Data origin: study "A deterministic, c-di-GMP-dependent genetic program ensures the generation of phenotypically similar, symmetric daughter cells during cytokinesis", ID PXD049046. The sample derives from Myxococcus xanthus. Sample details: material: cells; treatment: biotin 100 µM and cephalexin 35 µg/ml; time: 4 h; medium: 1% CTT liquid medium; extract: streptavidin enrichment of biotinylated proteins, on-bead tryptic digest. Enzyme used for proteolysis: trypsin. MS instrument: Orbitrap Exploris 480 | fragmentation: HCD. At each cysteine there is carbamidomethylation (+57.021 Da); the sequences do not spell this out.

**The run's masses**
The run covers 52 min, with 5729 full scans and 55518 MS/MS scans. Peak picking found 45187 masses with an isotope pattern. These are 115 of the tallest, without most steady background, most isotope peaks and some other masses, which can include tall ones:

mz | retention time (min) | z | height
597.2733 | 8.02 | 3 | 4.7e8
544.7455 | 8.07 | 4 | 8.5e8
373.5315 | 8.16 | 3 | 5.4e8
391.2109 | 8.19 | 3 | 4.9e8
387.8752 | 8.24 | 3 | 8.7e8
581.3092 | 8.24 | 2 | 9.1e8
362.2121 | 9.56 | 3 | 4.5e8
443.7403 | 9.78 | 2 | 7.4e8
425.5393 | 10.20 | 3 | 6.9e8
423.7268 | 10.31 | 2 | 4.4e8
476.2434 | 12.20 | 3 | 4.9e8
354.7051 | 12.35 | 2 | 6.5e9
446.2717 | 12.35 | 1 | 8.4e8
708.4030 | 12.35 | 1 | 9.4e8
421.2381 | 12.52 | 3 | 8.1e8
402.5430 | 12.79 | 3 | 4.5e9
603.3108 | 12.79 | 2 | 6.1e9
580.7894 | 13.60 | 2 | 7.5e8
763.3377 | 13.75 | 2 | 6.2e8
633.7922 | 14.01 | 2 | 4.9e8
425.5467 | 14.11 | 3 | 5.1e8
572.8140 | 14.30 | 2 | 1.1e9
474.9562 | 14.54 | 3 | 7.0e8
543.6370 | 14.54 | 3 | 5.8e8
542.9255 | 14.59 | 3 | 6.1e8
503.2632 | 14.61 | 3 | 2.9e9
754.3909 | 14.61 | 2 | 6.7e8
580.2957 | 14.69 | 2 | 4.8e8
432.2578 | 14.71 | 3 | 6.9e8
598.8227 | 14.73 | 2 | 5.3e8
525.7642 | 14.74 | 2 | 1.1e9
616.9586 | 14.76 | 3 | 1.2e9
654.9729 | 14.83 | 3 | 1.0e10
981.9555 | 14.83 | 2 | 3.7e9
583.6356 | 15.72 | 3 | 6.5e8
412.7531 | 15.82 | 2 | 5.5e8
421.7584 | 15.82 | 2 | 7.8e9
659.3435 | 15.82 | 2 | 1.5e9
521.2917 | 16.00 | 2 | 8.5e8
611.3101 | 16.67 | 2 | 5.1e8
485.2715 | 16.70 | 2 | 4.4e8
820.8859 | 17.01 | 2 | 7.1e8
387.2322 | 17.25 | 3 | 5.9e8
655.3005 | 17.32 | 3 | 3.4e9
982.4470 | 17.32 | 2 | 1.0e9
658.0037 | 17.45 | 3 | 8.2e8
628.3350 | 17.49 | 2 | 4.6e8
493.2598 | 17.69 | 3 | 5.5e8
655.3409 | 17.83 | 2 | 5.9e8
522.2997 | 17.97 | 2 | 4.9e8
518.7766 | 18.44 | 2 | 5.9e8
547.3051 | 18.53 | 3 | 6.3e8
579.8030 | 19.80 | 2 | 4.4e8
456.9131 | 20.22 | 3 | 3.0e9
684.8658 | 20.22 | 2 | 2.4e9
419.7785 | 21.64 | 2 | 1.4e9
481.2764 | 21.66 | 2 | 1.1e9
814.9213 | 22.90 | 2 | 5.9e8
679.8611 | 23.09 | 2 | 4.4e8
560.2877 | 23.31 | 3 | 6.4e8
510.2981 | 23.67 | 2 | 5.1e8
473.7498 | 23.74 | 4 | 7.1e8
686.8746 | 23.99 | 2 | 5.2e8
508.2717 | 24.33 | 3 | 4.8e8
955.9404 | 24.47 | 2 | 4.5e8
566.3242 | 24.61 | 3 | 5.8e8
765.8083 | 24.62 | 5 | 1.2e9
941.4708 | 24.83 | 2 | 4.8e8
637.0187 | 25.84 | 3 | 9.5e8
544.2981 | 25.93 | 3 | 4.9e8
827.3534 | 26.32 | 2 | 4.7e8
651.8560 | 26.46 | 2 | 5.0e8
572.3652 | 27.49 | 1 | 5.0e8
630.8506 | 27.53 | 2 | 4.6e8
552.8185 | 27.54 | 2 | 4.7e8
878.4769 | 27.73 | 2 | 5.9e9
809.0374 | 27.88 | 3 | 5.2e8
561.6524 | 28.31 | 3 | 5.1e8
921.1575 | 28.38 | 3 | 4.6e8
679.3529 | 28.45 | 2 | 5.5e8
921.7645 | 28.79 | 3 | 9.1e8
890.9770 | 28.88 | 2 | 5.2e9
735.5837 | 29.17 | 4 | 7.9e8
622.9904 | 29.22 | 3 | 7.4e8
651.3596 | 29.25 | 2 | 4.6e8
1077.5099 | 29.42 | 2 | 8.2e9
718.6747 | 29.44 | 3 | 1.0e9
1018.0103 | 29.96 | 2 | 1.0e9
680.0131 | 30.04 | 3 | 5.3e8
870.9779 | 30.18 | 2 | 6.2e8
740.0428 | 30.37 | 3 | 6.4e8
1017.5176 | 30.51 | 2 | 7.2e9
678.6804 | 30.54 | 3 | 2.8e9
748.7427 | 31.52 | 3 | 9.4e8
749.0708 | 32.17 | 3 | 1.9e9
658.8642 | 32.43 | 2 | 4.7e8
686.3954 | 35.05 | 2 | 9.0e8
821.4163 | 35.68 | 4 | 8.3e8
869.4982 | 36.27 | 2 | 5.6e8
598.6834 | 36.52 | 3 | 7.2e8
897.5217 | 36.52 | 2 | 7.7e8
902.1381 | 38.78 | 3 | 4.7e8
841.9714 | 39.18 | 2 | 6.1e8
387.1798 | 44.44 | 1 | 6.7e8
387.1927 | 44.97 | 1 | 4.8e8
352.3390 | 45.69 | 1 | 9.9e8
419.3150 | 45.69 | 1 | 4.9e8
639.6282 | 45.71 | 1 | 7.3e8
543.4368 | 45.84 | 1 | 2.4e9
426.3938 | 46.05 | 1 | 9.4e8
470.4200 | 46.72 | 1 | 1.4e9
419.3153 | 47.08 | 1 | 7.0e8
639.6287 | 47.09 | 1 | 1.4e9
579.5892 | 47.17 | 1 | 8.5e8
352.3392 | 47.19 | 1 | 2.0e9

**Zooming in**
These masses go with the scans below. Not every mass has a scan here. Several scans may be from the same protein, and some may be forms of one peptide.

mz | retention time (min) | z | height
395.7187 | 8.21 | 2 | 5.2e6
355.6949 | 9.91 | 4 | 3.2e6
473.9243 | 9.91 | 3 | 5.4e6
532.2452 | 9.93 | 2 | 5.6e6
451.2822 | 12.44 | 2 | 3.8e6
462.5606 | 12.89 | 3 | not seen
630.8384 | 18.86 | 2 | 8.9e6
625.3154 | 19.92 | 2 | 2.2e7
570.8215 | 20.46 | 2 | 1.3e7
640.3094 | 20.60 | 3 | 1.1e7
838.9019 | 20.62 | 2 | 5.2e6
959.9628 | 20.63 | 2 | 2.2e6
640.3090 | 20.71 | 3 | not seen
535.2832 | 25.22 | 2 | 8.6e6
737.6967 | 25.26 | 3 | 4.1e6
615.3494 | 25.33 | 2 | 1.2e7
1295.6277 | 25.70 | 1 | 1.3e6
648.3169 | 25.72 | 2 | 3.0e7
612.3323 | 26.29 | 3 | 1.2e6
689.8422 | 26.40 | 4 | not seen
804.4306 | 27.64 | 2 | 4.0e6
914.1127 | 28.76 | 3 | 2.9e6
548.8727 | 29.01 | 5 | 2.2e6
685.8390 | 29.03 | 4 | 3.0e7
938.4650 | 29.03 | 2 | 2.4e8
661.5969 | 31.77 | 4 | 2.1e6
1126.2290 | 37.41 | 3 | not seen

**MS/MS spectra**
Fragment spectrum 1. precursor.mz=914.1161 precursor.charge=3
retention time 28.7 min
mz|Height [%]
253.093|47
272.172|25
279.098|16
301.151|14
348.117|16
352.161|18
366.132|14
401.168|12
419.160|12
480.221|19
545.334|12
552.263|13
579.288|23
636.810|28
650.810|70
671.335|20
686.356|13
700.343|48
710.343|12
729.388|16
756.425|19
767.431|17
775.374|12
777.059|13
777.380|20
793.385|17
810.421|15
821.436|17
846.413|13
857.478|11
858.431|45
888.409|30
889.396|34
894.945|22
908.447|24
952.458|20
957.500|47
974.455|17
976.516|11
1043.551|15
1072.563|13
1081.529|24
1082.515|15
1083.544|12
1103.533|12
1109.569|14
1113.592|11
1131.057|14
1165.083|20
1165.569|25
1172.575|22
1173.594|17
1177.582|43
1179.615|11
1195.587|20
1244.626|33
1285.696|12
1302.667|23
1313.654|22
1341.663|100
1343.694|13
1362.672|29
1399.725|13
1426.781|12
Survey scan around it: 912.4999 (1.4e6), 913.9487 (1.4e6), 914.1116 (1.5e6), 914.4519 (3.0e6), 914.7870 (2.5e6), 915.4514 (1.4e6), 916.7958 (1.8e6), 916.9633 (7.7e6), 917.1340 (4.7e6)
Peak assignments:
  976.52 y(8)
  1244.63 y(10)
  1341.66 y(11)
  671.34 y(11)(2+)
  894.95 y(16)(2+)
  1081.53 y(19)(2+)
  1131.06 y(20)(2+)
  253.09 b(2)
  352.16 b(3)
  480.22 b(4)
  579.29 b(5)
  952.46 b(8)
  650.81 b(12)(2+)
  700.34 b(13)(2+)
  846.41 y(7)-NH3
  1172.58 b(21)-H2O(2+)
  908.45 precursor-NH3(3+)
Sequence: HDVQVMIEGPGHVPMHLIQENMTK
Confidence in the match: 90%
From: Phosphomethylpyrimidine synthase (thiC, Q1D4L3)
Probable co-eluting peptide: SVNIQLEWTPNPSTLK (2+), giving b(3) 301.15, y(7) 756.43, y(8) 857.48, y(9) 1043.55

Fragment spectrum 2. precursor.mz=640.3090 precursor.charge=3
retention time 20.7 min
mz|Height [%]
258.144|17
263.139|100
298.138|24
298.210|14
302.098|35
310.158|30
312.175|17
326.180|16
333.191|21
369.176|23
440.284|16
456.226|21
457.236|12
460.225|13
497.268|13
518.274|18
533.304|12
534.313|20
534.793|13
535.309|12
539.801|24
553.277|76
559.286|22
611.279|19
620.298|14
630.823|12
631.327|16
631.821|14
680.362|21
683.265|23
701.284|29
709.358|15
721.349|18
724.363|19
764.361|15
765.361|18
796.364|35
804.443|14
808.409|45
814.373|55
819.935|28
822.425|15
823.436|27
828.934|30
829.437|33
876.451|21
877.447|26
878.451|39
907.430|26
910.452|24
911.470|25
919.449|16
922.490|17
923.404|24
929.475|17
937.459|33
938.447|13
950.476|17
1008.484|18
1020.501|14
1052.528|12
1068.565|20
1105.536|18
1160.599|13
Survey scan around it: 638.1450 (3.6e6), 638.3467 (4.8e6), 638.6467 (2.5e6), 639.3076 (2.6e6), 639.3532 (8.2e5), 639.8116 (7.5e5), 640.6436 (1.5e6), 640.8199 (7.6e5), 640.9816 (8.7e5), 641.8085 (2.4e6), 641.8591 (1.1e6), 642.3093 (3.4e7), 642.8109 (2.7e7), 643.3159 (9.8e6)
Peak assignments:
  326.18 y(3)
  680.36 y(4)
  808.41 y(6)
  937.46 y(7)
  1008.48 y(8)
  1105.54 y(9)
  553.28 y(9)(2+)
  701.28 b(6)
  814.37 b(7)
  620.30 b(12)(2+)
  919.45 y(7)-H2O
  460.23 y(7)-H2O(2+)
  683.27 b(6)-H2O
  796.36 b(7)-H2O
  611.28 b(12)-H2O(2+)
  298.14 PAE internal
Sequence: AFHDETLPAEGAK(bio)VAH
Confidence in the match: 40%
From: Phosphomethylpyrimidine synthase (thiC, Q1D4L3), if the peptide is right

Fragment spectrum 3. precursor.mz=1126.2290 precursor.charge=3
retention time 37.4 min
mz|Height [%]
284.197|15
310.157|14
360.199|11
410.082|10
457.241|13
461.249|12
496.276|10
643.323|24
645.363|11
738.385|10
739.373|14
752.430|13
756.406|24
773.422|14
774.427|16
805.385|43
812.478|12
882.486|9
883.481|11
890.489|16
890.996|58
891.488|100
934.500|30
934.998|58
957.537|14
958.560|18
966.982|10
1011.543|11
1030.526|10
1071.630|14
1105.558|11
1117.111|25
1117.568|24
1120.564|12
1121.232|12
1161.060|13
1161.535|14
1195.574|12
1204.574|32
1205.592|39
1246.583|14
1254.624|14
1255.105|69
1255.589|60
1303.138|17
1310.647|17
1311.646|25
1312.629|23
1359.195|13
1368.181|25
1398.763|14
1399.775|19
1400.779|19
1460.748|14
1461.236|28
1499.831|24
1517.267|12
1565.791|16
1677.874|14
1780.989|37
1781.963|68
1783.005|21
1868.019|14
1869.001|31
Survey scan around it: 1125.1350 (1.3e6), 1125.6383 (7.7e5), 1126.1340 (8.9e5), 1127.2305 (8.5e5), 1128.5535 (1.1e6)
Peak assignments: no ion series assigned
Sequence: not identified
Seems to contain ions of: LGIVSPGQVQEALALQALTGQR (2+), giving b(3) 284.20, y(3) 360.20, y(4) 461.25, b(8) 752.43, y(7) 773.42, y(13) 1398.76

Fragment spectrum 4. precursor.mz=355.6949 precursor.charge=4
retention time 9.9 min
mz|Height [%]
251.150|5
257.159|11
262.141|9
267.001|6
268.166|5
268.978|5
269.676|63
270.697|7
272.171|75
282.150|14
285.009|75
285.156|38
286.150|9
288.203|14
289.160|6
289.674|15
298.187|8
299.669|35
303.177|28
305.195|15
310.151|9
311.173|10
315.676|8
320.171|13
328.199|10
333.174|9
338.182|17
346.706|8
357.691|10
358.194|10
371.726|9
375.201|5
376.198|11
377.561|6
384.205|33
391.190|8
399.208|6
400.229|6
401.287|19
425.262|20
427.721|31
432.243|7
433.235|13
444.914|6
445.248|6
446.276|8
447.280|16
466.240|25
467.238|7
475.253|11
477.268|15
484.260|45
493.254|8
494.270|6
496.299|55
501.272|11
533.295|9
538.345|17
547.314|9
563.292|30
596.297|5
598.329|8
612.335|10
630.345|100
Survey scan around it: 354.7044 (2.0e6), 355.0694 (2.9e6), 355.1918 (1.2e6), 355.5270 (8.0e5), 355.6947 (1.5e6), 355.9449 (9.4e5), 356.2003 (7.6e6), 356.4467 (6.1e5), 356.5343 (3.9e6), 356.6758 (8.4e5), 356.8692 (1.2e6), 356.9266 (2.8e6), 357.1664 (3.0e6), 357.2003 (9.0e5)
Peak assignments:
  303.18 y(2)
  466.24 y(3)
  563.29 y(4)
  282.15 y(4)(2+)
  377.56 y(9)(3+)
  444.91 y(11)(3+)
  286.15 y(2)-NH3
  445.25 y(11)(3+) M+1
Sequence: SSDTKKPLPYQR
Confidence in the match: 90%
From: Uridylate kinase (pyrH, Q1D1I1)
Probable co-eluting peptide: VLSHPTVADK (3+), giving y(2) 262.14, y(3) 333.17, y(4) 432.24, y(5) 533.30, y(6) 630.35

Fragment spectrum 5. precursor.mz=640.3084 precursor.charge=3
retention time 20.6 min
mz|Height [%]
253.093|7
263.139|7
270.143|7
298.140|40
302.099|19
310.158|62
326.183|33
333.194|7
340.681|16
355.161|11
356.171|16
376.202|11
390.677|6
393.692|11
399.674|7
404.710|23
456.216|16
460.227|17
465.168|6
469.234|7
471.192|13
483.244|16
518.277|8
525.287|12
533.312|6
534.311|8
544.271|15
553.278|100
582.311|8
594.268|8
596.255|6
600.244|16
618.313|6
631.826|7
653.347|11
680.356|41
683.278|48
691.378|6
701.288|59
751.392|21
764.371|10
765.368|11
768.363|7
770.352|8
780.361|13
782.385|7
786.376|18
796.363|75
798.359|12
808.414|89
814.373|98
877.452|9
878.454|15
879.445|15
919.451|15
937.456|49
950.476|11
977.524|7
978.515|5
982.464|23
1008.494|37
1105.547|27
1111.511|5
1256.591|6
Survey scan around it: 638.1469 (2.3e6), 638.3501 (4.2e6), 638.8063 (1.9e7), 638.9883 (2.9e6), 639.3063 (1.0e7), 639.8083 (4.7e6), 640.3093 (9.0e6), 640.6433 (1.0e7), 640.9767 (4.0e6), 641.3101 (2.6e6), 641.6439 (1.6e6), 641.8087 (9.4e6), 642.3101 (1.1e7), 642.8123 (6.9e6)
Peak assignments:
  326.18 y(3)
  680.36 y(4)
  340.68 y(4)(2+)
  751.39 y(5)
  376.20 y(5)(2+)
  808.41 y(6)
  404.71 y(6)(2+)
  937.46 y(7)
  469.23 y(7)(2+)
  1008.49 y(8)
  1105.55 y(9)
  553.28 y(9)(2+)
  782.39 y(13)(2+)
  356.17 b(3)
  600.24 b(5)
  701.29 b(6)
  814.37 b(7)
  456.22 b(8)(2+)
  982.46 b(9)
  1111.51 b(10)
  919.45 y(7)-H2O
  460.23 y(7)-H2O(2+)
  544.27 y(9)-H2O(2+)
  683.28 b(6)-H2O
  796.36 b(7)-H2O
  786.38 a(7)
  253.09 HD internal
  298.14 PAE internal
  355.16 PAEG internal
  525.29 AK(bio)V internal
  582.31 GAK(bio)V internal
Sequence: AFHDETLPAEGAK(bio)VAH
Confidence in the match: 90%
From: Phosphomethylpyrimidine synthase (thiC, Q1D4L3)

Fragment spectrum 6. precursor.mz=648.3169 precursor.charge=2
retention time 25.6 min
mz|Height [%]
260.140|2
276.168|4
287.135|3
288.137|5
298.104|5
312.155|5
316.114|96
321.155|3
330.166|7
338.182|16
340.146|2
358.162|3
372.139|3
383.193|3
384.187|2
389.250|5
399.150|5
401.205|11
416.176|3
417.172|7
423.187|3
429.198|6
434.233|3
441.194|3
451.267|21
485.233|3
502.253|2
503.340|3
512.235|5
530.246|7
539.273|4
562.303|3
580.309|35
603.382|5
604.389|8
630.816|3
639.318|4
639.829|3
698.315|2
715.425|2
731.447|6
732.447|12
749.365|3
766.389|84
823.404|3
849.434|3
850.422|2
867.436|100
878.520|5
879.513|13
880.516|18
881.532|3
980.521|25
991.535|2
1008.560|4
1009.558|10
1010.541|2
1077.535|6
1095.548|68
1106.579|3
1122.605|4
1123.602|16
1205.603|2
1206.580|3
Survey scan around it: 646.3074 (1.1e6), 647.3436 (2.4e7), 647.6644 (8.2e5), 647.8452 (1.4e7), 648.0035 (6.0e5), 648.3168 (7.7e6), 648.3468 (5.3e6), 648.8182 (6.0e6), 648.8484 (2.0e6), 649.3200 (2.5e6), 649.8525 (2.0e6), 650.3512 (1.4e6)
Peak assignments:
  338.18 y(2)
  451.27 y(3)
  580.31 y(4)
  766.39 y(5)
  867.44 y(6)
  980.52 y(7)
  1095.55 y(8)
  316.11 b(3)
  429.20 b(4)
  530.25 b(5)
  321.16 y(2)-NH3
  562.30 y(4)-H2O
  749.37 y(5)-NH3
  849.43 y(6)-H2O
  1077.54 y(8)-H2O
  539.27 y(8)-H2O(2+)
  1206.58 y(9)-H2O
  298.10 b(3)-H2O
  512.24 b(5)-H2O
  698.32 b(6)-H2O
  401.21 a(4)
  502.25 a(5)
  639.32 precursor-H2O(2+)
  260.14 TW-CO internal
  288.14 TW internal
  312.16 DLT-H2O internal
  330.17 DLT internal
  358.16 EDL internal
Sequence: AEDLTWELYR
Confidence in the match: 99%
From: Phosphomethylpyrimidine synthase (thiC, Q1D4L3)
Probable co-eluting peptide: TANEFQTLLTR (2+), giving y(2) 276.17, b(3) 287.14, y(3) 389.25, b(4) 416.18, y(5) 603.38, y(6) 731.45

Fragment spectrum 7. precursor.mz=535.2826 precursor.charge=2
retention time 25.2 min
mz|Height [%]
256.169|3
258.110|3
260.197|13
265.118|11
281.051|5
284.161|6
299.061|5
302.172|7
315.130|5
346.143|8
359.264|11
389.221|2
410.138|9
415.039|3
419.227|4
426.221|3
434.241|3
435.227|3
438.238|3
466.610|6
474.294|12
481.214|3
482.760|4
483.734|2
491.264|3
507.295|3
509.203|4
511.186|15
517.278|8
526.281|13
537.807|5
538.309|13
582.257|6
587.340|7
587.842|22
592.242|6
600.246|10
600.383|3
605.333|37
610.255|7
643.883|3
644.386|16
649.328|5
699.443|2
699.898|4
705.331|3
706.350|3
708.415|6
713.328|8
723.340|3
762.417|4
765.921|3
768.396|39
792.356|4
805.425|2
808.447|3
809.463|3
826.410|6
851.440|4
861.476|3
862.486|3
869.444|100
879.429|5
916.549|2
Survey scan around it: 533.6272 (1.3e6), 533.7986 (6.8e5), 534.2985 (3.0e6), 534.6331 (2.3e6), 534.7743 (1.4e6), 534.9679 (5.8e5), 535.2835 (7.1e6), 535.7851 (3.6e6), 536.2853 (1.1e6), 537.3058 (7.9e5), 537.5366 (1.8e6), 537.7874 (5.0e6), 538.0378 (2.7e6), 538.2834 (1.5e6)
Peak assignments:
  260.20 y(2)
  359.26 y(3)
  474.29 y(4)
  605.33 y(5)
  768.40 y(6)
  869.44 y(7)
  435.23 y(7)(2+)
  302.17 b(3)
  851.44 y(7)-H2O
  426.22 y(7)-H2O(2+)
  482.76 y(8)-H2O(2+)
  284.16 b(3)-H2O
  792.36 b(7)-H2O
  526.28 precursor-H2O(2+)
  265.12 TY internal
  346.14 MDV internal
  410.14 YMD internal
  509.20 YMDV internal
  511.19 TYMD internal
Sequence: SLTYMDVLK
Confidence in the match: 99%
From: Uridylate kinase (pyrH, Q1D1I1)

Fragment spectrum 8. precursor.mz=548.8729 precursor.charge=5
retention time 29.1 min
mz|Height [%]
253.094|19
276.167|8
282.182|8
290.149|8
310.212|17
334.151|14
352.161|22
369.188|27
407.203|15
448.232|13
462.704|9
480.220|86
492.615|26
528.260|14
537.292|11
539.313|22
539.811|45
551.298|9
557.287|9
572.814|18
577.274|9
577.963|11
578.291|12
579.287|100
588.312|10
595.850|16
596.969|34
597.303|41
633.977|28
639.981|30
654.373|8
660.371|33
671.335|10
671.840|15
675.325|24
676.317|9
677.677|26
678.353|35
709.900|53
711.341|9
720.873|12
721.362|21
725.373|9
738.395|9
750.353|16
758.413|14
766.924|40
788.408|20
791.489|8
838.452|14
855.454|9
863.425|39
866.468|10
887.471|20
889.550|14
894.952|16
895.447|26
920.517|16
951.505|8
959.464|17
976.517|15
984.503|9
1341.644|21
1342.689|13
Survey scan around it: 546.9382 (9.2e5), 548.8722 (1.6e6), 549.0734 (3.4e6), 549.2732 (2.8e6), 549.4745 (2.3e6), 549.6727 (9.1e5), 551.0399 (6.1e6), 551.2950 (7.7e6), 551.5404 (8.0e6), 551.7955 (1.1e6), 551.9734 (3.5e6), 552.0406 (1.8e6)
The same neutral mass as scan 1, at another charge and at about the same time. Shared peaks include scan 1's b(2), b(3), b(4), b(5), y(8), y(11), y(11)(2+) and y(16)(2+).
Peak assignments:
  750.35 y(6)
  863.43 y(7)
  976.52 y(8)
  557.29 y(9)(2+)
  1341.64 y(11)
  671.34 y(11)(2+)
  720.87 y(12)(2+)
  577.96 y(15)(3+)
  894.95 y(16)(2+)
  596.97 y(16)(3+)
  959.46 y(17)(2+)
  639.98 y(17)(3+)
  677.68 y(18)(3+)
  721.36 y(19)(3+)
  253.09 b(2)
  352.16 b(3)
  480.22 b(4)
  579.29 b(5)
  290.15 b(5)(2+)
  334.15 b(3)-H2O
  597.30 y(16)(3+) M+1
  671.84 y(11)(2+) M+1
  895.45 y(16)(2+) M+1
Sequence: HDVQVMIEGPGHVPMHLIQENMTK
Confidence in the match: 99%
From: Phosphomethylpyrimidine synthase (thiC, Q1D4L3)

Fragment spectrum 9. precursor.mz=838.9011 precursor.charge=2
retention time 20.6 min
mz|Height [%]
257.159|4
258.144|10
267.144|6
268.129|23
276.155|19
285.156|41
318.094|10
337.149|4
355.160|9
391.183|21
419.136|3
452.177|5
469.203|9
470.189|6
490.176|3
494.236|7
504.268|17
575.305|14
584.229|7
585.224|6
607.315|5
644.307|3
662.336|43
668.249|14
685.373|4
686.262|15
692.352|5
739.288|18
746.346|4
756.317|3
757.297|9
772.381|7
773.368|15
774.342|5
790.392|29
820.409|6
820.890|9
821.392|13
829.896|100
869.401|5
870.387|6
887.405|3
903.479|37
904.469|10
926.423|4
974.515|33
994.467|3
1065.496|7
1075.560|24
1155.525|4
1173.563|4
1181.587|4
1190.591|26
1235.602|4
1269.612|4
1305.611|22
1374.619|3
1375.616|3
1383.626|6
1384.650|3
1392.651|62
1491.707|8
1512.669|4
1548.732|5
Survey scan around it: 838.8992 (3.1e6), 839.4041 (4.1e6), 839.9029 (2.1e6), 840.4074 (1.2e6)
Peak assignments:
  276.16 y(2)
  391.18 y(3)
  504.27 y(4)
  575.31 y(5)
  662.34 y(6)
  790.39 y(7)
  903.48 y(8)
  974.52 y(9)
  1075.56 y(10)
  1190.59 y(11)
  1305.61 y(12)
  1392.65 y(13)
  1491.71 y(14)
  1548.73 y(15)
  285.16 b(3)
  887.41 b(9)
  258.14 y(2)-H2O
  772.38 y(7)-H2O
  773.37 y(7)-NH3
  1173.56 y(11)-NH3
  644.31 y(12)-H2O(2+)
  1375.62 y(13)-NH3
  267.14 b(3)-H2O
  268.13 b(3)-NH3
  355.16 b(4)-NH3
  469.20 b(5)-H2O
  470.19 b(5)-NH3
  584.23 b(6)-H2O
  686.26 b(7)-NH3
  756.32 b(8)-H2O
  757.30 b(8)-NH3
  869.40 b(9)-H2O
  870.39 b(9)-NH3
  1155.53 b(12)-H2O
  1269.61 b(13)-NH3
  1383.63 b(14)-H2O
  1512.67 b(15)-H2O
  257.16 a(3)
  829.90 precursor-H2O(2+)
  318.09 SDD internal
Sequence: QGVSDDTALQSALDEK
Confidence in the match: 99%
From: Phosphomethylpyrimidine synthase (thiC, Q1D4L3)

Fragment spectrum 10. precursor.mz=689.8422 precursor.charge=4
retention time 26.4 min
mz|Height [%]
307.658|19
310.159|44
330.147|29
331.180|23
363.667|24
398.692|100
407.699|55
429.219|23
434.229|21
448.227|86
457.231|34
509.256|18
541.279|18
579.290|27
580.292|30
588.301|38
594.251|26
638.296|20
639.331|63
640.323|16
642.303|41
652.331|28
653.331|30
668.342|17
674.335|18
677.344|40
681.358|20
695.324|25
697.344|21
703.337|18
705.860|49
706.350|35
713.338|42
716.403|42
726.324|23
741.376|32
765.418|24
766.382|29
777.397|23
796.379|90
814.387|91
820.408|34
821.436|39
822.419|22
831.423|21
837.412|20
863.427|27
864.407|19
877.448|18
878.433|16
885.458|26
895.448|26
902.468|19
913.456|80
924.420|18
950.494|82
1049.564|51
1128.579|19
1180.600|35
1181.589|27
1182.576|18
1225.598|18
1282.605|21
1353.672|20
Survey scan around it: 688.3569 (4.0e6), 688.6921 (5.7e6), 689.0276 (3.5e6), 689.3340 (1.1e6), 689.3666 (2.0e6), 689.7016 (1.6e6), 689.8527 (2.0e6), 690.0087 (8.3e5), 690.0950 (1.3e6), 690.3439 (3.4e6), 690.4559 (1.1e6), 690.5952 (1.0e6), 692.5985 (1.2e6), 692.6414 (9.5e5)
Peak assignments:
  863.43 y(7)
  579.29 b(5)
  726.32 b(6)
  363.67 b(6)(2+)
Sequence: HDVQVM(ox)IEGPGHVPMHLIQENMTK
Confidence in the match: 60%
From: Phosphomethylpyrimidine synthase (thiC, Q1D4L3), if the peptide is right

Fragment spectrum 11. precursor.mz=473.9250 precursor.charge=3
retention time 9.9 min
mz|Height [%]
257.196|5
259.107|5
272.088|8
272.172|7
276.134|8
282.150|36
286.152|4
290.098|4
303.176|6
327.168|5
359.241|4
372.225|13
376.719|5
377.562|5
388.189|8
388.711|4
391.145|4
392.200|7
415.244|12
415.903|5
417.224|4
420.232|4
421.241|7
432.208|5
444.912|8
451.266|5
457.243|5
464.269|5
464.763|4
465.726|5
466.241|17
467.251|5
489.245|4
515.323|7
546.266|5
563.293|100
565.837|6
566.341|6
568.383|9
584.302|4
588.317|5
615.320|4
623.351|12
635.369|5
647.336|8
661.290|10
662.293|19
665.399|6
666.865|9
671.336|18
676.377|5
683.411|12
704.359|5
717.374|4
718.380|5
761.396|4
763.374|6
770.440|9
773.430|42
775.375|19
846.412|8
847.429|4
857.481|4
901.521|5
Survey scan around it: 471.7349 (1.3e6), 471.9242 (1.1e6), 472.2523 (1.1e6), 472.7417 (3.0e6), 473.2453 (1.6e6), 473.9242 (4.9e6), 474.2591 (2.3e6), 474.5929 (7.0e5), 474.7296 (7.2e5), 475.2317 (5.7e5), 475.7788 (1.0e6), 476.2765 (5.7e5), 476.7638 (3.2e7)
Same neutral mass as scan 4, in a different charge state and at about the same time. The peaks in common include that scan's y(2), y(3), y(4), y(4)(2+), y(9)(3+) and y(11)(3+).
Peak assignments:
  303.18 y(2)
  466.24 y(3)
  563.29 y(4)
  282.15 y(4)(2+)
  676.38 y(5)
  773.43 y(6)
  901.52 y(7)
  451.27 y(7)(2+)
  565.84 y(9)(2+)
  377.56 y(9)(3+)
  623.35 y(10)(2+)
  415.90 y(10)(3+)
  666.87 y(11)(2+)
  444.91 y(11)(3+)
  290.10 b(3)
  391.15 b(4)
  647.34 b(6)
  286.15 y(2)-NH3
  546.27 y(4)-NH3
  272.09 b(3)-H2O
  420.23 b(8)-H2O(2+)
  257.20 KK internal
  432.21 SDTK internal
  566.34 y(9)(2+) M+1
Sequence: SSDTKKPLPYQR
Confidence in the match: 99%
From: Uridylate kinase (pyrH, Q1D1I1)

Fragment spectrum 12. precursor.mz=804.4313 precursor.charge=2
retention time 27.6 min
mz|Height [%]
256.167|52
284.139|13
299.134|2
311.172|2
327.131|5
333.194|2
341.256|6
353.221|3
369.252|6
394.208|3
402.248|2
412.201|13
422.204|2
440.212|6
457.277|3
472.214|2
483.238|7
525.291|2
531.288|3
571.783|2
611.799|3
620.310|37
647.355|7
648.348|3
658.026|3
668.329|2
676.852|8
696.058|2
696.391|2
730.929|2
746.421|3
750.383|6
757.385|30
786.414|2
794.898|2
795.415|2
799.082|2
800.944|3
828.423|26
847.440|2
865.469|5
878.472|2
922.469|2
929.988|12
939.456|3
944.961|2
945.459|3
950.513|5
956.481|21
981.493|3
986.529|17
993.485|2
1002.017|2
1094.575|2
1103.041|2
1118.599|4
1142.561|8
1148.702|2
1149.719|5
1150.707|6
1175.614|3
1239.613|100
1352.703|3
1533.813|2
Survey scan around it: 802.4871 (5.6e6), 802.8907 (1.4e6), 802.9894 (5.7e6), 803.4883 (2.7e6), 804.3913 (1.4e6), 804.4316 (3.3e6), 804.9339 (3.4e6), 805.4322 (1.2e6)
Peak assignments:
  402.25 y(3)
  531.29 y(4)
  757.39 y(6)
  828.42 y(7)
  956.48 y(8)
  1142.56 y(9)
  571.78 y(9)(2+)
  1239.61 y(10)
  620.31 y(10)(2+)
  1352.70 y(11)
  676.85 y(11)(2+)
  256.17 b(3)
  369.25 b(4)
  939.46 y(8)-NH3
  611.80 y(10)-NH3(2+)
  341.26 a(4)
  284.14 PW internal
  412.20 PWQ internal
  483.24 PWQA internal
Sequence: AALLPWQAPEEVQR
Confidence in the match: 99%
From: Heat shock protein 70 family protein (MXAN_5322, Q1D1K1)

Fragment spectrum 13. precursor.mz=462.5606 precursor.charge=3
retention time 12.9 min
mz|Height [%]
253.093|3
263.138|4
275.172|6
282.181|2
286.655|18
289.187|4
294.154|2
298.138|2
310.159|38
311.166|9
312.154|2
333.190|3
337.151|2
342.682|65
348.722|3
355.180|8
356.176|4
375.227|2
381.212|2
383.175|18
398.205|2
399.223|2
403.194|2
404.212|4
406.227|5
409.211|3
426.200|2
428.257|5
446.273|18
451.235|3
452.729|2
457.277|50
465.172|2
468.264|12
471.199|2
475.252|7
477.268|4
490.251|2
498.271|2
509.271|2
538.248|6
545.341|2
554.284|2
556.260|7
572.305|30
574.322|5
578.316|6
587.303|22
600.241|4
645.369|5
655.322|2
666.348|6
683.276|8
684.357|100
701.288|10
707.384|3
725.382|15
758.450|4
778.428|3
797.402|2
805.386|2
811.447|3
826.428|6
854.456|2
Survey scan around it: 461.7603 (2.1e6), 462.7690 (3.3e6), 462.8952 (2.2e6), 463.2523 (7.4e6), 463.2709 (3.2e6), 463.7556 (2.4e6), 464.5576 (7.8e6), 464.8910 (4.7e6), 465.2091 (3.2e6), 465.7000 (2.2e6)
Against scan 5, the neutral mass is about 533.24 Da lighter. Shared peaks include scan 5's b(3), b(5) and b(6). Shifted by that mass, divided by the ion's charge: scan 5's y(6) to 275.17 (y(3) here), y(7) to 404.21 (y(4) here), y(8) to 475.25 (y(5) here), y(9) to 572.31 (y(6) here), y(9)(2+) to 286.66 (y(6)(2+) here).
Peak assignments:
  275.17 y(3)
  404.21 y(4)
  475.25 y(5)
  572.31 y(6)
  286.66 y(6)(2+)
  356.18 b(3)
  471.20 b(4)
  600.24 b(5)
  701.29 b(6)
  556.26 b(10)(2+)
  683.28 b(6)-H2O
Sequence: AFHDETLPAEGAK
Confidence in the match: 99%
From: Phosphomethylpyrimidine synthase (thiC, Q1D4L3)
Probable co-eluting peptide: VTFTTTGAK (2+), giving y(5) 477.27, y(6) 578.32, y(7) 725.38, y(8) 826.43

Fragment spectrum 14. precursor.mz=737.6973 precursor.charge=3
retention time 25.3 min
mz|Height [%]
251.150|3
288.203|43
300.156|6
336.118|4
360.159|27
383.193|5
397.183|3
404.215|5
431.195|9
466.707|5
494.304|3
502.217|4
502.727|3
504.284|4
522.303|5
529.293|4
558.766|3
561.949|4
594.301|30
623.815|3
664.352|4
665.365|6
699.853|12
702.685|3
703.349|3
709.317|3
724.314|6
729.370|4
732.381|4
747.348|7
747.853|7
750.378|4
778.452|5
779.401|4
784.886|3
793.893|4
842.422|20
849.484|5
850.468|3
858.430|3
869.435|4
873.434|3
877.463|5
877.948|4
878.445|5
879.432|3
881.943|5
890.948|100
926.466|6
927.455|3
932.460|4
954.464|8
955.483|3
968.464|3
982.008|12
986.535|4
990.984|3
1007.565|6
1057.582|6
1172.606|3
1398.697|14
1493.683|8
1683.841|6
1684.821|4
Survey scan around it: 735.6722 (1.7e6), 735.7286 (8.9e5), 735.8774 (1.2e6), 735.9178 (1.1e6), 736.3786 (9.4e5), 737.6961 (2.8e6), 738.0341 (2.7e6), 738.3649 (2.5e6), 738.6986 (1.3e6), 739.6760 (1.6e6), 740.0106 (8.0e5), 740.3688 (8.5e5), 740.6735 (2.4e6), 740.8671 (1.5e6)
Peak assignments:
  288.20 y(2)
  665.37 y(5)
  778.45 y(6)
  849.48 y(7)
  986.54 y(8)
  1057.58 y(9)
  529.29 y(9)(2+)
  1172.61 y(10)
  1398.70 y(12)
  699.85 y(12)(2+)
  750.38 y(13)(2+)
  793.89 y(14)(2+)
  1683.84 y(15)
  842.42 y(15)(2+)
  890.95 y(16)(2+)
  926.47 y(17)(2+)
  990.98 y(18)(2+)
  360.16 b(3)
  431.20 b(4)
  784.89 y(14)-H2O(2+)
  881.94 y(16)-H2O(2+)
  300.16 VEA internal
  383.19 PPST internal
Sequence: MVEAPPSTPEDAHALYVDLR
Confidence in the match: 99%
From: non-specific serine/threonine protein kinase (MXAN_2315, Q1D9Y8)

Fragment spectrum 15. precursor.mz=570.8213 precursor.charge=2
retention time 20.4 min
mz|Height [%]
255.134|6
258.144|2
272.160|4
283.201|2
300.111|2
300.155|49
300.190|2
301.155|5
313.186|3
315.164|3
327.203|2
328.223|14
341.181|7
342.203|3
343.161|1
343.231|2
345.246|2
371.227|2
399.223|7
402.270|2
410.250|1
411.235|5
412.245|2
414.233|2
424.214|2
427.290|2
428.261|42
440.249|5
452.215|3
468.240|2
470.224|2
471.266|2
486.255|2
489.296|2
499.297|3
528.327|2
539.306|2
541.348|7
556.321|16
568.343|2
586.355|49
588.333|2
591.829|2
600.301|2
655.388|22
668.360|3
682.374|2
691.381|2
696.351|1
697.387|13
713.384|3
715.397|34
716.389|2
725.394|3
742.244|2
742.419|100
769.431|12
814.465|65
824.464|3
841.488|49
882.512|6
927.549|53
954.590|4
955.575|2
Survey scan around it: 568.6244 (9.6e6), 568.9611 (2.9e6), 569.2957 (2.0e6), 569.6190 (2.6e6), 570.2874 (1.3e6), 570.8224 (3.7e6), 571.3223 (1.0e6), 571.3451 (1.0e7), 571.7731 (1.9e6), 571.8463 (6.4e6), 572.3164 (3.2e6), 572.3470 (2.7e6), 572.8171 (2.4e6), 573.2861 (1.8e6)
Peak assignments:
  428.26 y(4)
  541.35 y(5)
  655.39 y(6)
  742.42 y(7)
  841.49 y(8)
  300.16 b(3)
  399.22 b(4)
  486.26 b(5)
  600.30 b(6)
  713.38 b(7)
  410.25 y(4)-H2O
  411.24 y(4)-NH3
  725.39 y(7)-NH3
  824.46 y(8)-NH3
  412.25 y(8)-H2O(2+)
  468.24 b(5)-H2O
  696.35 b(7)-NH3
  272.16 a(3)
  371.23 a(4)
  300.19 LVS internal
  315.16 SNI internal
  414.23 LVSN internal
Sequence: DALVSNIPVGR
Confidence in the match: 99%
From: SDR family oxidoreductase (HNV28_06525, A0A7Y4JGF5)
Probable co-eluting peptide: TLIVEPSGVVK (2+), giving b(3) 328.22, y(3) 345.25, y(4) 402.27, b(4) 427.29, y(6) 586.36, y(7) 715.40, y(8) 814.47, y(9) 927.55

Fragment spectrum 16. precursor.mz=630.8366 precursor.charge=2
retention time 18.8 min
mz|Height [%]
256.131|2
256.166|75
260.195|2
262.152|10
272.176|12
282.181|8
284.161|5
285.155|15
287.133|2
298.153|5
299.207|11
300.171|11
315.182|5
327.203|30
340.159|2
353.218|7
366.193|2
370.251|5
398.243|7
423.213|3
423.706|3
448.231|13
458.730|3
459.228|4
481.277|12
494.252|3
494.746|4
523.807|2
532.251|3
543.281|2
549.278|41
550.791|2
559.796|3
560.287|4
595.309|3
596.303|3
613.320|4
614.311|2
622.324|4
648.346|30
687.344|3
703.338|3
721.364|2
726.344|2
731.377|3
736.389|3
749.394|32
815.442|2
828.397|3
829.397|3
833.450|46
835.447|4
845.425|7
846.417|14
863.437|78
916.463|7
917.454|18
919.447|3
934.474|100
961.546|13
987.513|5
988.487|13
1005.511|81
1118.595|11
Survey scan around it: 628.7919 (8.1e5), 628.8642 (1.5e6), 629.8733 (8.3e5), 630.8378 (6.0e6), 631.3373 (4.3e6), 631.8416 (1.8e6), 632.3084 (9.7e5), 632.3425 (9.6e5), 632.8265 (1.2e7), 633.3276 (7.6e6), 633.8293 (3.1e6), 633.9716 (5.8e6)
Peak assignments:
  262.15 y(2)
  448.23 y(3)
  549.28 y(4)
  648.35 y(5)
  749.39 y(6)
  863.44 y(7)
  934.47 y(8)
  1005.51 y(9)
  1118.60 y(10)
  559.80 y(10)(2+)
  256.17 b(3)
  327.20 b(4)
  398.24 b(5)
  532.25 y(4)-NH3
  731.38 y(6)-H2O
  366.19 y(6)-H2O(2+)
  845.43 y(7)-H2O
  846.42 y(7)-NH3
  423.21 y(7)-H2O(2+)
  423.71 y(7)-NH3(2+)
  916.46 y(8)-H2O
  917.45 y(8)-NH3
  459.23 y(8)-NH3(2+)
  988.49 y(9)-NH3
  494.25 y(9)-H2O(2+)
  494.75 y(9)-NH3(2+)
  550.79 y(10)-H2O(2+)
  596.30 b(7)-NH3
  299.21 a(4)
  622.32 precursor-NH3(2+)
  287.13 ANT internal
Sequence: AALAANTVTWSR
Confidence in the match: 99%
From: SDR family oxidoreductase (HNV28_06525, A0A7Y4JGF5)

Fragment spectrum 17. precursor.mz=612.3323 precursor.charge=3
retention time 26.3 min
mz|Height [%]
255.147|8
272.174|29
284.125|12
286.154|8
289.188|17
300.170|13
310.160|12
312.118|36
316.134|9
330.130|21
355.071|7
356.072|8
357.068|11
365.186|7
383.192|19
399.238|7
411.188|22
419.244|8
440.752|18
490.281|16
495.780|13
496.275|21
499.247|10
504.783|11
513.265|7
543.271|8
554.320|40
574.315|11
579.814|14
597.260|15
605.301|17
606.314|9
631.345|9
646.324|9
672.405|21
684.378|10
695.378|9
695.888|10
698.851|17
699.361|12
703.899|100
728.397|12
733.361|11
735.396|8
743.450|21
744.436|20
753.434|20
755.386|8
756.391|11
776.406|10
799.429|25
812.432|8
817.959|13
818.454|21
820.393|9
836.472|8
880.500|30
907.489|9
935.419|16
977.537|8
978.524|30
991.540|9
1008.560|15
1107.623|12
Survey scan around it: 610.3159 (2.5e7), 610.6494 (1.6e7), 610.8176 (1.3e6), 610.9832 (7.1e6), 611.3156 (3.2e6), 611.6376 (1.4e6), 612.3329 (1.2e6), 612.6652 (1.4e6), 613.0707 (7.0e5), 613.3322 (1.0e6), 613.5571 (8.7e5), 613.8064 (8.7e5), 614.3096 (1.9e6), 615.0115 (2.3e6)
Peak assignments:
  289.19 y(3)
  672.41 y(7)
  743.45 y(8)
  880.50 y(9)
  440.75 y(9)(2+)
  1008.56 y(10)
  504.78 y(10)(2+)
  1107.62 y(11)
  554.32 y(11)(2+)
  703.90 y(13)(2+)
  753.43 y(14)(2+)
  817.96 y(15)(2+)
  330.13 b(3)
  991.54 y(10)-NH3
  496.28 y(10)-NH3(2+)
  695.38 y(13)-NH3(2+)
  312.12 b(3)-H2O
  411.19 b(4)-H2O
  597.26 b(5)-H2O
  272.17 WL-CO internal
  286.15 VW internal
  300.17 WL internal
  399.24 VWL internal
  818.45 y(15)(2+) M+1
Sequence: EAEVWLVQHAGQVVAAK
Confidence in the match: 99%
From: non-specific serine/threonine protein kinase (MXAN_2315, Q1D9Y8)

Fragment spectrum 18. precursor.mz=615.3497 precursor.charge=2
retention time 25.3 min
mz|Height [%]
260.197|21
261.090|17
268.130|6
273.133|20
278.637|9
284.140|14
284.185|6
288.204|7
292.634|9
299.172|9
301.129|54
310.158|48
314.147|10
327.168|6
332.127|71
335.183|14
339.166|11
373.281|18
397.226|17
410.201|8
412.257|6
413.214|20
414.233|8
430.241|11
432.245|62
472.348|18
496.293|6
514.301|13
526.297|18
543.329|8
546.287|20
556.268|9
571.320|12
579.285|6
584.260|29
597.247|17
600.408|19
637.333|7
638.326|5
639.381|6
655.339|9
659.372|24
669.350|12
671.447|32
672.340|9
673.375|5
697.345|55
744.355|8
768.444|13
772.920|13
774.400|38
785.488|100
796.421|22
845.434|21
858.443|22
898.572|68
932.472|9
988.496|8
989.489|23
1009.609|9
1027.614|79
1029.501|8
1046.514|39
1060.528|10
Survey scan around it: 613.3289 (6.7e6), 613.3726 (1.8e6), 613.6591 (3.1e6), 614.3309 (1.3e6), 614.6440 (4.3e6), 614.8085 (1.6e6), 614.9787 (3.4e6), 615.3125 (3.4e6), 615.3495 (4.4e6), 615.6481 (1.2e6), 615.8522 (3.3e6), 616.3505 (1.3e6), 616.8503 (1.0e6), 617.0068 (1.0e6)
Peak assignments:
  260.20 y(2)
  373.28 y(3)
  472.35 y(4)
  600.41 y(5)
  671.45 y(6)
  785.49 y(7)
  898.57 y(8)
  1027.61 y(9)
  332.13 b(3)
  1009.61 y(9)-H2O
  571.32 y(10)-NH3(2+)
  299.17 INA internal
  314.15 NAQ internal
  412.26 AQVI internal
  413.21 NAQV internal
Sequence: AMEINAQVILK
Confidence in the match: 99%
From: Uridylate kinase (pyrH, Q1D1I1)
Probable co-eluting peptide: HYPWLVGGSADLNPSTK (3+), giving b(2) 301.13, y(4) 432.25, y(5) 546.29, b(4) 584.26, y(6) 659.37, b(5) 697.35, y(7) 774.40, y(8) 845.43, y(9) 932.47, y(10) 989.49, y(11) 1046.51

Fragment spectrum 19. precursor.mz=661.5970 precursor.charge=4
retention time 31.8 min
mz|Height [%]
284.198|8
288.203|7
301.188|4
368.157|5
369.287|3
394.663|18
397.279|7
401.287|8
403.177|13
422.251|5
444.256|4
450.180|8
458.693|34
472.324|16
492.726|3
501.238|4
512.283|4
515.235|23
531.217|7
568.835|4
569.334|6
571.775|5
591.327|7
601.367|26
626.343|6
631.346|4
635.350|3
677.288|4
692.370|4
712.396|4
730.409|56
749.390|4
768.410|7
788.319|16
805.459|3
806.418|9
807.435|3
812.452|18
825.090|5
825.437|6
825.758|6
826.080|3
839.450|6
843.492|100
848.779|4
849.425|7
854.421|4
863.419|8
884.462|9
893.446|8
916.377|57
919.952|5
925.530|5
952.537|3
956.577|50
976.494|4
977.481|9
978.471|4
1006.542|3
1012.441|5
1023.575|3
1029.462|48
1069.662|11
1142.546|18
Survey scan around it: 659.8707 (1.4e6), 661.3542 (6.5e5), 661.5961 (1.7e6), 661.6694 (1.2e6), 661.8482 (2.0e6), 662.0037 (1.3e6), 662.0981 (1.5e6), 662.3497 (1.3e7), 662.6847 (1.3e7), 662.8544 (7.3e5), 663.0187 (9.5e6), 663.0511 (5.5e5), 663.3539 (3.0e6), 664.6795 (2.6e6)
Peak assignments:
  631.35 y(5)
  768.41 y(6)
  839.45 y(7)
  952.54 y(8)
  1023.58 y(9)
  512.28 y(9)(2+)
  568.84 y(10)(2+)
  626.34 y(11)(2+)
  863.42 y(16)(2+)
  919.95 y(17)(2+)
  976.49 y(18)(2+)
  825.09 y(23)(3+)
  848.78 y(24)(3+)
  692.37 b(7)
  805.46 b(8)
  1006.54 y(9)-NH3
  854.42 y(16)-H2O(2+)
Sequence: VAVGDHILLGGDNMDLALAHTLNQR
Confidence in the match: 90%
From: Heat shock protein 70 family protein (MXAN_5322, Q1D1K1)
Probable co-eluting peptide: THEYEQQLIIEEAILR (3+), giving y(2) 288.20, b(3) 368.16, y(3) 401.29, y(4) 472.32, b(4) 531.22, y(5) 601.37, y(6) 730.41, b(6) 788.32, y(7) 843.49, b(7) 916.38, y(8) 956.58, b(8) 1029.46, y(9) 1069.66, b(9) 1142.55

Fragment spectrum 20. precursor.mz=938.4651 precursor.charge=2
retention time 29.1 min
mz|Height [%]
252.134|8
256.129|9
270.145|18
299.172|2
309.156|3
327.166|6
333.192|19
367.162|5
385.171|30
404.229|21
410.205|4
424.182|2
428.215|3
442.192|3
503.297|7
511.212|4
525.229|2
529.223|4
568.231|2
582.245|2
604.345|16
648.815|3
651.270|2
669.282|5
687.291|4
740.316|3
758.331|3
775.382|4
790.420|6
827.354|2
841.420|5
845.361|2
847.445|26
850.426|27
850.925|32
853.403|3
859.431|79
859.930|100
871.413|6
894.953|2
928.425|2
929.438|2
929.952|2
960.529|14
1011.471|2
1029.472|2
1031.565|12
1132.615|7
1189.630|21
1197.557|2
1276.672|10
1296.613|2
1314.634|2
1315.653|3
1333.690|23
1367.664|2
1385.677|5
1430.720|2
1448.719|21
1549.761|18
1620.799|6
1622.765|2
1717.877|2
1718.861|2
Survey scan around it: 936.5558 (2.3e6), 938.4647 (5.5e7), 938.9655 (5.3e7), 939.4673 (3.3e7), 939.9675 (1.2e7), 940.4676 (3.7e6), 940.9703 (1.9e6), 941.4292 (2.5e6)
Peak assignments: no ion series assigned
Sequence: no reliable match

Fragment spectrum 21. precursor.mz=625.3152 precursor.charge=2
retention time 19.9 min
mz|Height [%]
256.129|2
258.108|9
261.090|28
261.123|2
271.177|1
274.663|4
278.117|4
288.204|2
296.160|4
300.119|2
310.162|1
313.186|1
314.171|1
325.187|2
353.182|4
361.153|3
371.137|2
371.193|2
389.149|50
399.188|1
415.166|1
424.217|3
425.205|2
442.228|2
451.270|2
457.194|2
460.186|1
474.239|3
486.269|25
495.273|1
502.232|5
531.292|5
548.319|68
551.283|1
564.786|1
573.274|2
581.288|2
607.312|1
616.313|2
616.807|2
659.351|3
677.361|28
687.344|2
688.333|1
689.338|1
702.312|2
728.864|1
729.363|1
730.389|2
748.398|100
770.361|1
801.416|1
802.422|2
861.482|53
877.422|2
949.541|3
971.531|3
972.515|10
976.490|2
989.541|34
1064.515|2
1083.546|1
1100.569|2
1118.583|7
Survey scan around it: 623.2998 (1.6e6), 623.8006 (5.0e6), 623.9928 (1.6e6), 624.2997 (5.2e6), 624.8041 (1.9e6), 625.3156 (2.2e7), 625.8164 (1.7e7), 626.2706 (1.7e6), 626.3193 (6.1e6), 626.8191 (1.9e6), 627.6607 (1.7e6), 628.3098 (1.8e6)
Peak assignments:
  288.20 y(2)
  451.27 y(3)
  548.32 y(4)
  677.36 y(5)
  748.40 y(6)
  861.48 y(7)
  989.54 y(8)
  495.27 y(8)(2+)
  1118.58 y(9)
  261.09 b(2)
  389.15 b(3)
  502.23 b(4)
  573.27 b(5)
  702.31 b(6)
  271.18 y(2)-NH3
  531.29 y(4)-NH3
  659.35 y(5)-H2O
  730.39 y(6)-H2O
  971.53 y(8)-H2O
  972.52 y(8)-NH3
  486.27 y(8)-H2O(2+)
  1100.57 y(9)-H2O
  551.28 y(9)-NH3(2+)
  371.14 b(3)-H2O
  361.15 a(3)
  474.24 a(4)
  616.31 precursor-H2O(2+)
  616.81 precursor-NH3(2+)
  258.11 EQ internal
  261.12 PY internal
  296.16 IAE-H2O internal
  313.19 QIA internal
  314.17 IAE internal
  353.18 EQI-H2O internal
  371.19 EQI internal
  442.23 EQIA internal
Sequence: MEQIAEPYIR
Confidence in the match: 99%
From: Uridylate kinase (pyrH, Q1D1I1)

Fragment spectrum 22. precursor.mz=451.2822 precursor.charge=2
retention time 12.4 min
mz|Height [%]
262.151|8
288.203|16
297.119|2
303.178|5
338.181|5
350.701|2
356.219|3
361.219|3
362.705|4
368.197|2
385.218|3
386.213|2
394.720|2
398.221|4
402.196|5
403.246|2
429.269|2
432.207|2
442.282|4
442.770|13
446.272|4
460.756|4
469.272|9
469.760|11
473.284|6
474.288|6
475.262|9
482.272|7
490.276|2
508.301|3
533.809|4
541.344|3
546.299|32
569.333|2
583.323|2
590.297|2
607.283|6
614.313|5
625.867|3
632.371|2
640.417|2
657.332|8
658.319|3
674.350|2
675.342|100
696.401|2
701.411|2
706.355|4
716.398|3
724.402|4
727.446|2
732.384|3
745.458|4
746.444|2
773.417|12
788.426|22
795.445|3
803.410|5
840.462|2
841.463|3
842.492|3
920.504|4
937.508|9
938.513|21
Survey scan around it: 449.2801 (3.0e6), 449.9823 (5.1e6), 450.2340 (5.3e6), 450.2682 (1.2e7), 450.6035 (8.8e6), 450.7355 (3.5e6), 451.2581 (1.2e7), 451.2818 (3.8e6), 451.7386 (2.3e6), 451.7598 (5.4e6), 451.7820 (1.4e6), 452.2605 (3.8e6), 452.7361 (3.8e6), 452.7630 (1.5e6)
Peak assignments:
  262.15 y(2)
  361.22 y(3)
  632.37 y(6)
  745.46 y(7)
  541.34 b(5)
  640.42 b(6)
  727.45 b(7)
  442.28 precursor-H2O(2+)
  442.77 precursor-NH3(2+)
Sequence: RLTGIVSR
Confidence in the match: 90%
From: Phosphomethylpyrimidine synthase (thiC, Q1D4L3)

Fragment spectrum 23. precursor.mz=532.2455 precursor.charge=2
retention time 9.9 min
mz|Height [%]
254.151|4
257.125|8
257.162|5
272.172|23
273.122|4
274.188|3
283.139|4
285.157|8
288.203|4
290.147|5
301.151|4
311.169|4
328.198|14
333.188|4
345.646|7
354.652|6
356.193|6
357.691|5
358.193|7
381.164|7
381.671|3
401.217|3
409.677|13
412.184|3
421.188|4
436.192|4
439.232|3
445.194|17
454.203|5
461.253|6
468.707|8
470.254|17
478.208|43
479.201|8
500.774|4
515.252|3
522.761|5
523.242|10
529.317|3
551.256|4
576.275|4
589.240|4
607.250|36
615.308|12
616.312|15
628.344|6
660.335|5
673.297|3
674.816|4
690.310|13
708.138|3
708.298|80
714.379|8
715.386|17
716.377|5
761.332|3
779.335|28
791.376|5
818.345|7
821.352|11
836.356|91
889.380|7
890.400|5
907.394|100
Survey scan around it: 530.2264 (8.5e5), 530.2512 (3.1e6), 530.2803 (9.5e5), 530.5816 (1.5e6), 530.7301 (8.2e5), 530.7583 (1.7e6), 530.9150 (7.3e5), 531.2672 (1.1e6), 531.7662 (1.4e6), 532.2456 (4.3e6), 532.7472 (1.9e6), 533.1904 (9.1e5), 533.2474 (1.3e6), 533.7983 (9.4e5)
Peak assignments:
  290.15 y(2)
  421.19 y(3)
  478.21 y(4)
  607.25 y(5)
  708.30 y(6)
  354.65 y(6)(2+)
  779.34 y(7)
  836.36 y(8)
  907.39 y(9)
  454.20 y(9)(2+)
  285.16 b(4)
  356.19 b(5)
  889.38 b(10)
  273.12 y(2)-NH3
  589.24 y(5)-H2O
  345.65 y(6)-H2O(2+)
  761.33 y(7)-H2O
  381.16 y(7)-H2O(2+)
  818.35 y(8)-H2O
  409.68 y(8)-H2O(2+)
  445.19 y(9)-H2O(2+)
  439.23 b(6)-H2O
  257.16 a(4)
  328.20 a(5)
  523.24 precursor-H2O(2+)
  301.15 AGAT internal
Sequence: GVAGATEGMDR
Confidence in the match: 99%
From: Uridylate kinase (pyrH, Q1D1I1)

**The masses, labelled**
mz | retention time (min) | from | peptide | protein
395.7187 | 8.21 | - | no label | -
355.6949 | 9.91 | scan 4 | SSDTKKPLPYQR | pyrH
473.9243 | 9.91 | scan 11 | SSDTKKPLPYQR | pyrH
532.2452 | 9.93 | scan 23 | GVAGATEGMDR | pyrH
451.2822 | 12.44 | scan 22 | RLTGIVSR | thiC
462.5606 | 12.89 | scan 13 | AFHDETLPAEGAK | thiC
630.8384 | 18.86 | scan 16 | AALAANTVTWSR | SDR family oxidoreductase (A0A7Y4JGF5)
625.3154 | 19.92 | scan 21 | MEQIAEPYIR | pyrH
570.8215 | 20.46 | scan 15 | DALVSNIPVGR | SDR family oxidoreductase (A0A7Y4JGF5)
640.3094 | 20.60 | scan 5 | AFHDETLPAEGAK(bio)VAH | thiC
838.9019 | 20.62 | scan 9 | QGVSDDTALQSALDEK | thiC
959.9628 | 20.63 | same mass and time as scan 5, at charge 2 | AFHDETLPAEGAK(bio)VAH | thiC
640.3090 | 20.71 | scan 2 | AFHDETLPAEGAK(bio)VAH (only a guess) | thiC, if the peptide is right
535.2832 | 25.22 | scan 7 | SLTYMDVLK | pyrH
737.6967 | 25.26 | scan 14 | MVEAPPSTPEDAHALYVDLR | non-specific serine/threonine protein kinase (Q1D9Y8)
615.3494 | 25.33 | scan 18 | AMEINAQVILK | pyrH
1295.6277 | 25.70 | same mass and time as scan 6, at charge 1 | AEDLTWELYR | thiC
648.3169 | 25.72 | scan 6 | AEDLTWELYR | thiC
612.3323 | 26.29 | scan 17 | EAEVWLVQHAGQVVAAK | non-specific serine/threonine protein kinase (Q1D9Y8)
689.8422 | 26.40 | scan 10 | HDVQVM(ox)IEGPGHVPMHLIQENMTK (uncertain) | thiC, if the peptide is right
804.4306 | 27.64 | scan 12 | AALLPWQAPEEVQR | Heat shock protein 70 family protein (Q1D1K1)
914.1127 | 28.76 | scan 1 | HDVQVMIEGPGHVPMHLIQENMTK | thiC
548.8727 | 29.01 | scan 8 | HDVQVMIEGPGHVPMHLIQENMTK | thiC
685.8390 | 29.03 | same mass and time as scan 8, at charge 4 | HDVQVMIEGPGHVPMHLIQENMTK | thiC
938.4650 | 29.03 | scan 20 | no label | -
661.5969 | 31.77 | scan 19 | VAVGDHILLGGDNMDLALAHTLNQR | Heat shock protein 70 family protein (Q1D1K1)
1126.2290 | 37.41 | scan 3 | no label | -

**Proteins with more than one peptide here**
- Scans 1, 5, 6, 8, 9, 13 and 22: 6 peptides of Phosphomethylpyrimidine synthase (thiC, Q1D4L3). These scans cover residues 299-308, 339-346, 418-441, 556-571 and 596-611 of its 624 residues. Scans 2 and 10 may belong here too.
- Scans 4, 7, 11, 18, 21 and 23: 5 peptides of Uridylate kinase (pyrH, Q1D1I1). These scans cover residues 2-13, 65-75, 112-121, 155-165 and 188-196 of its 250 residues.
- Scans 12 and 19: 2 peptides of Heat shock protein 70 family protein (MXAN_5322, Q1D1K1). These scans cover residues 113-126 and 252-276 of its 620 residues.
- Scans 14 and 17: 2 peptides of non-specific serine/threonine protein kinase (MXAN_2315, Q1D9Y8). These scans cover residues 26-42 and 133-152 of its 607 residues.
- Scans 15 and 16: 2 peptides of SDR family oxidoreductase (HNV28_06525, A0A7Y4JGF5). These scans cover residues 163-174 and 205-215 of its 248 residues.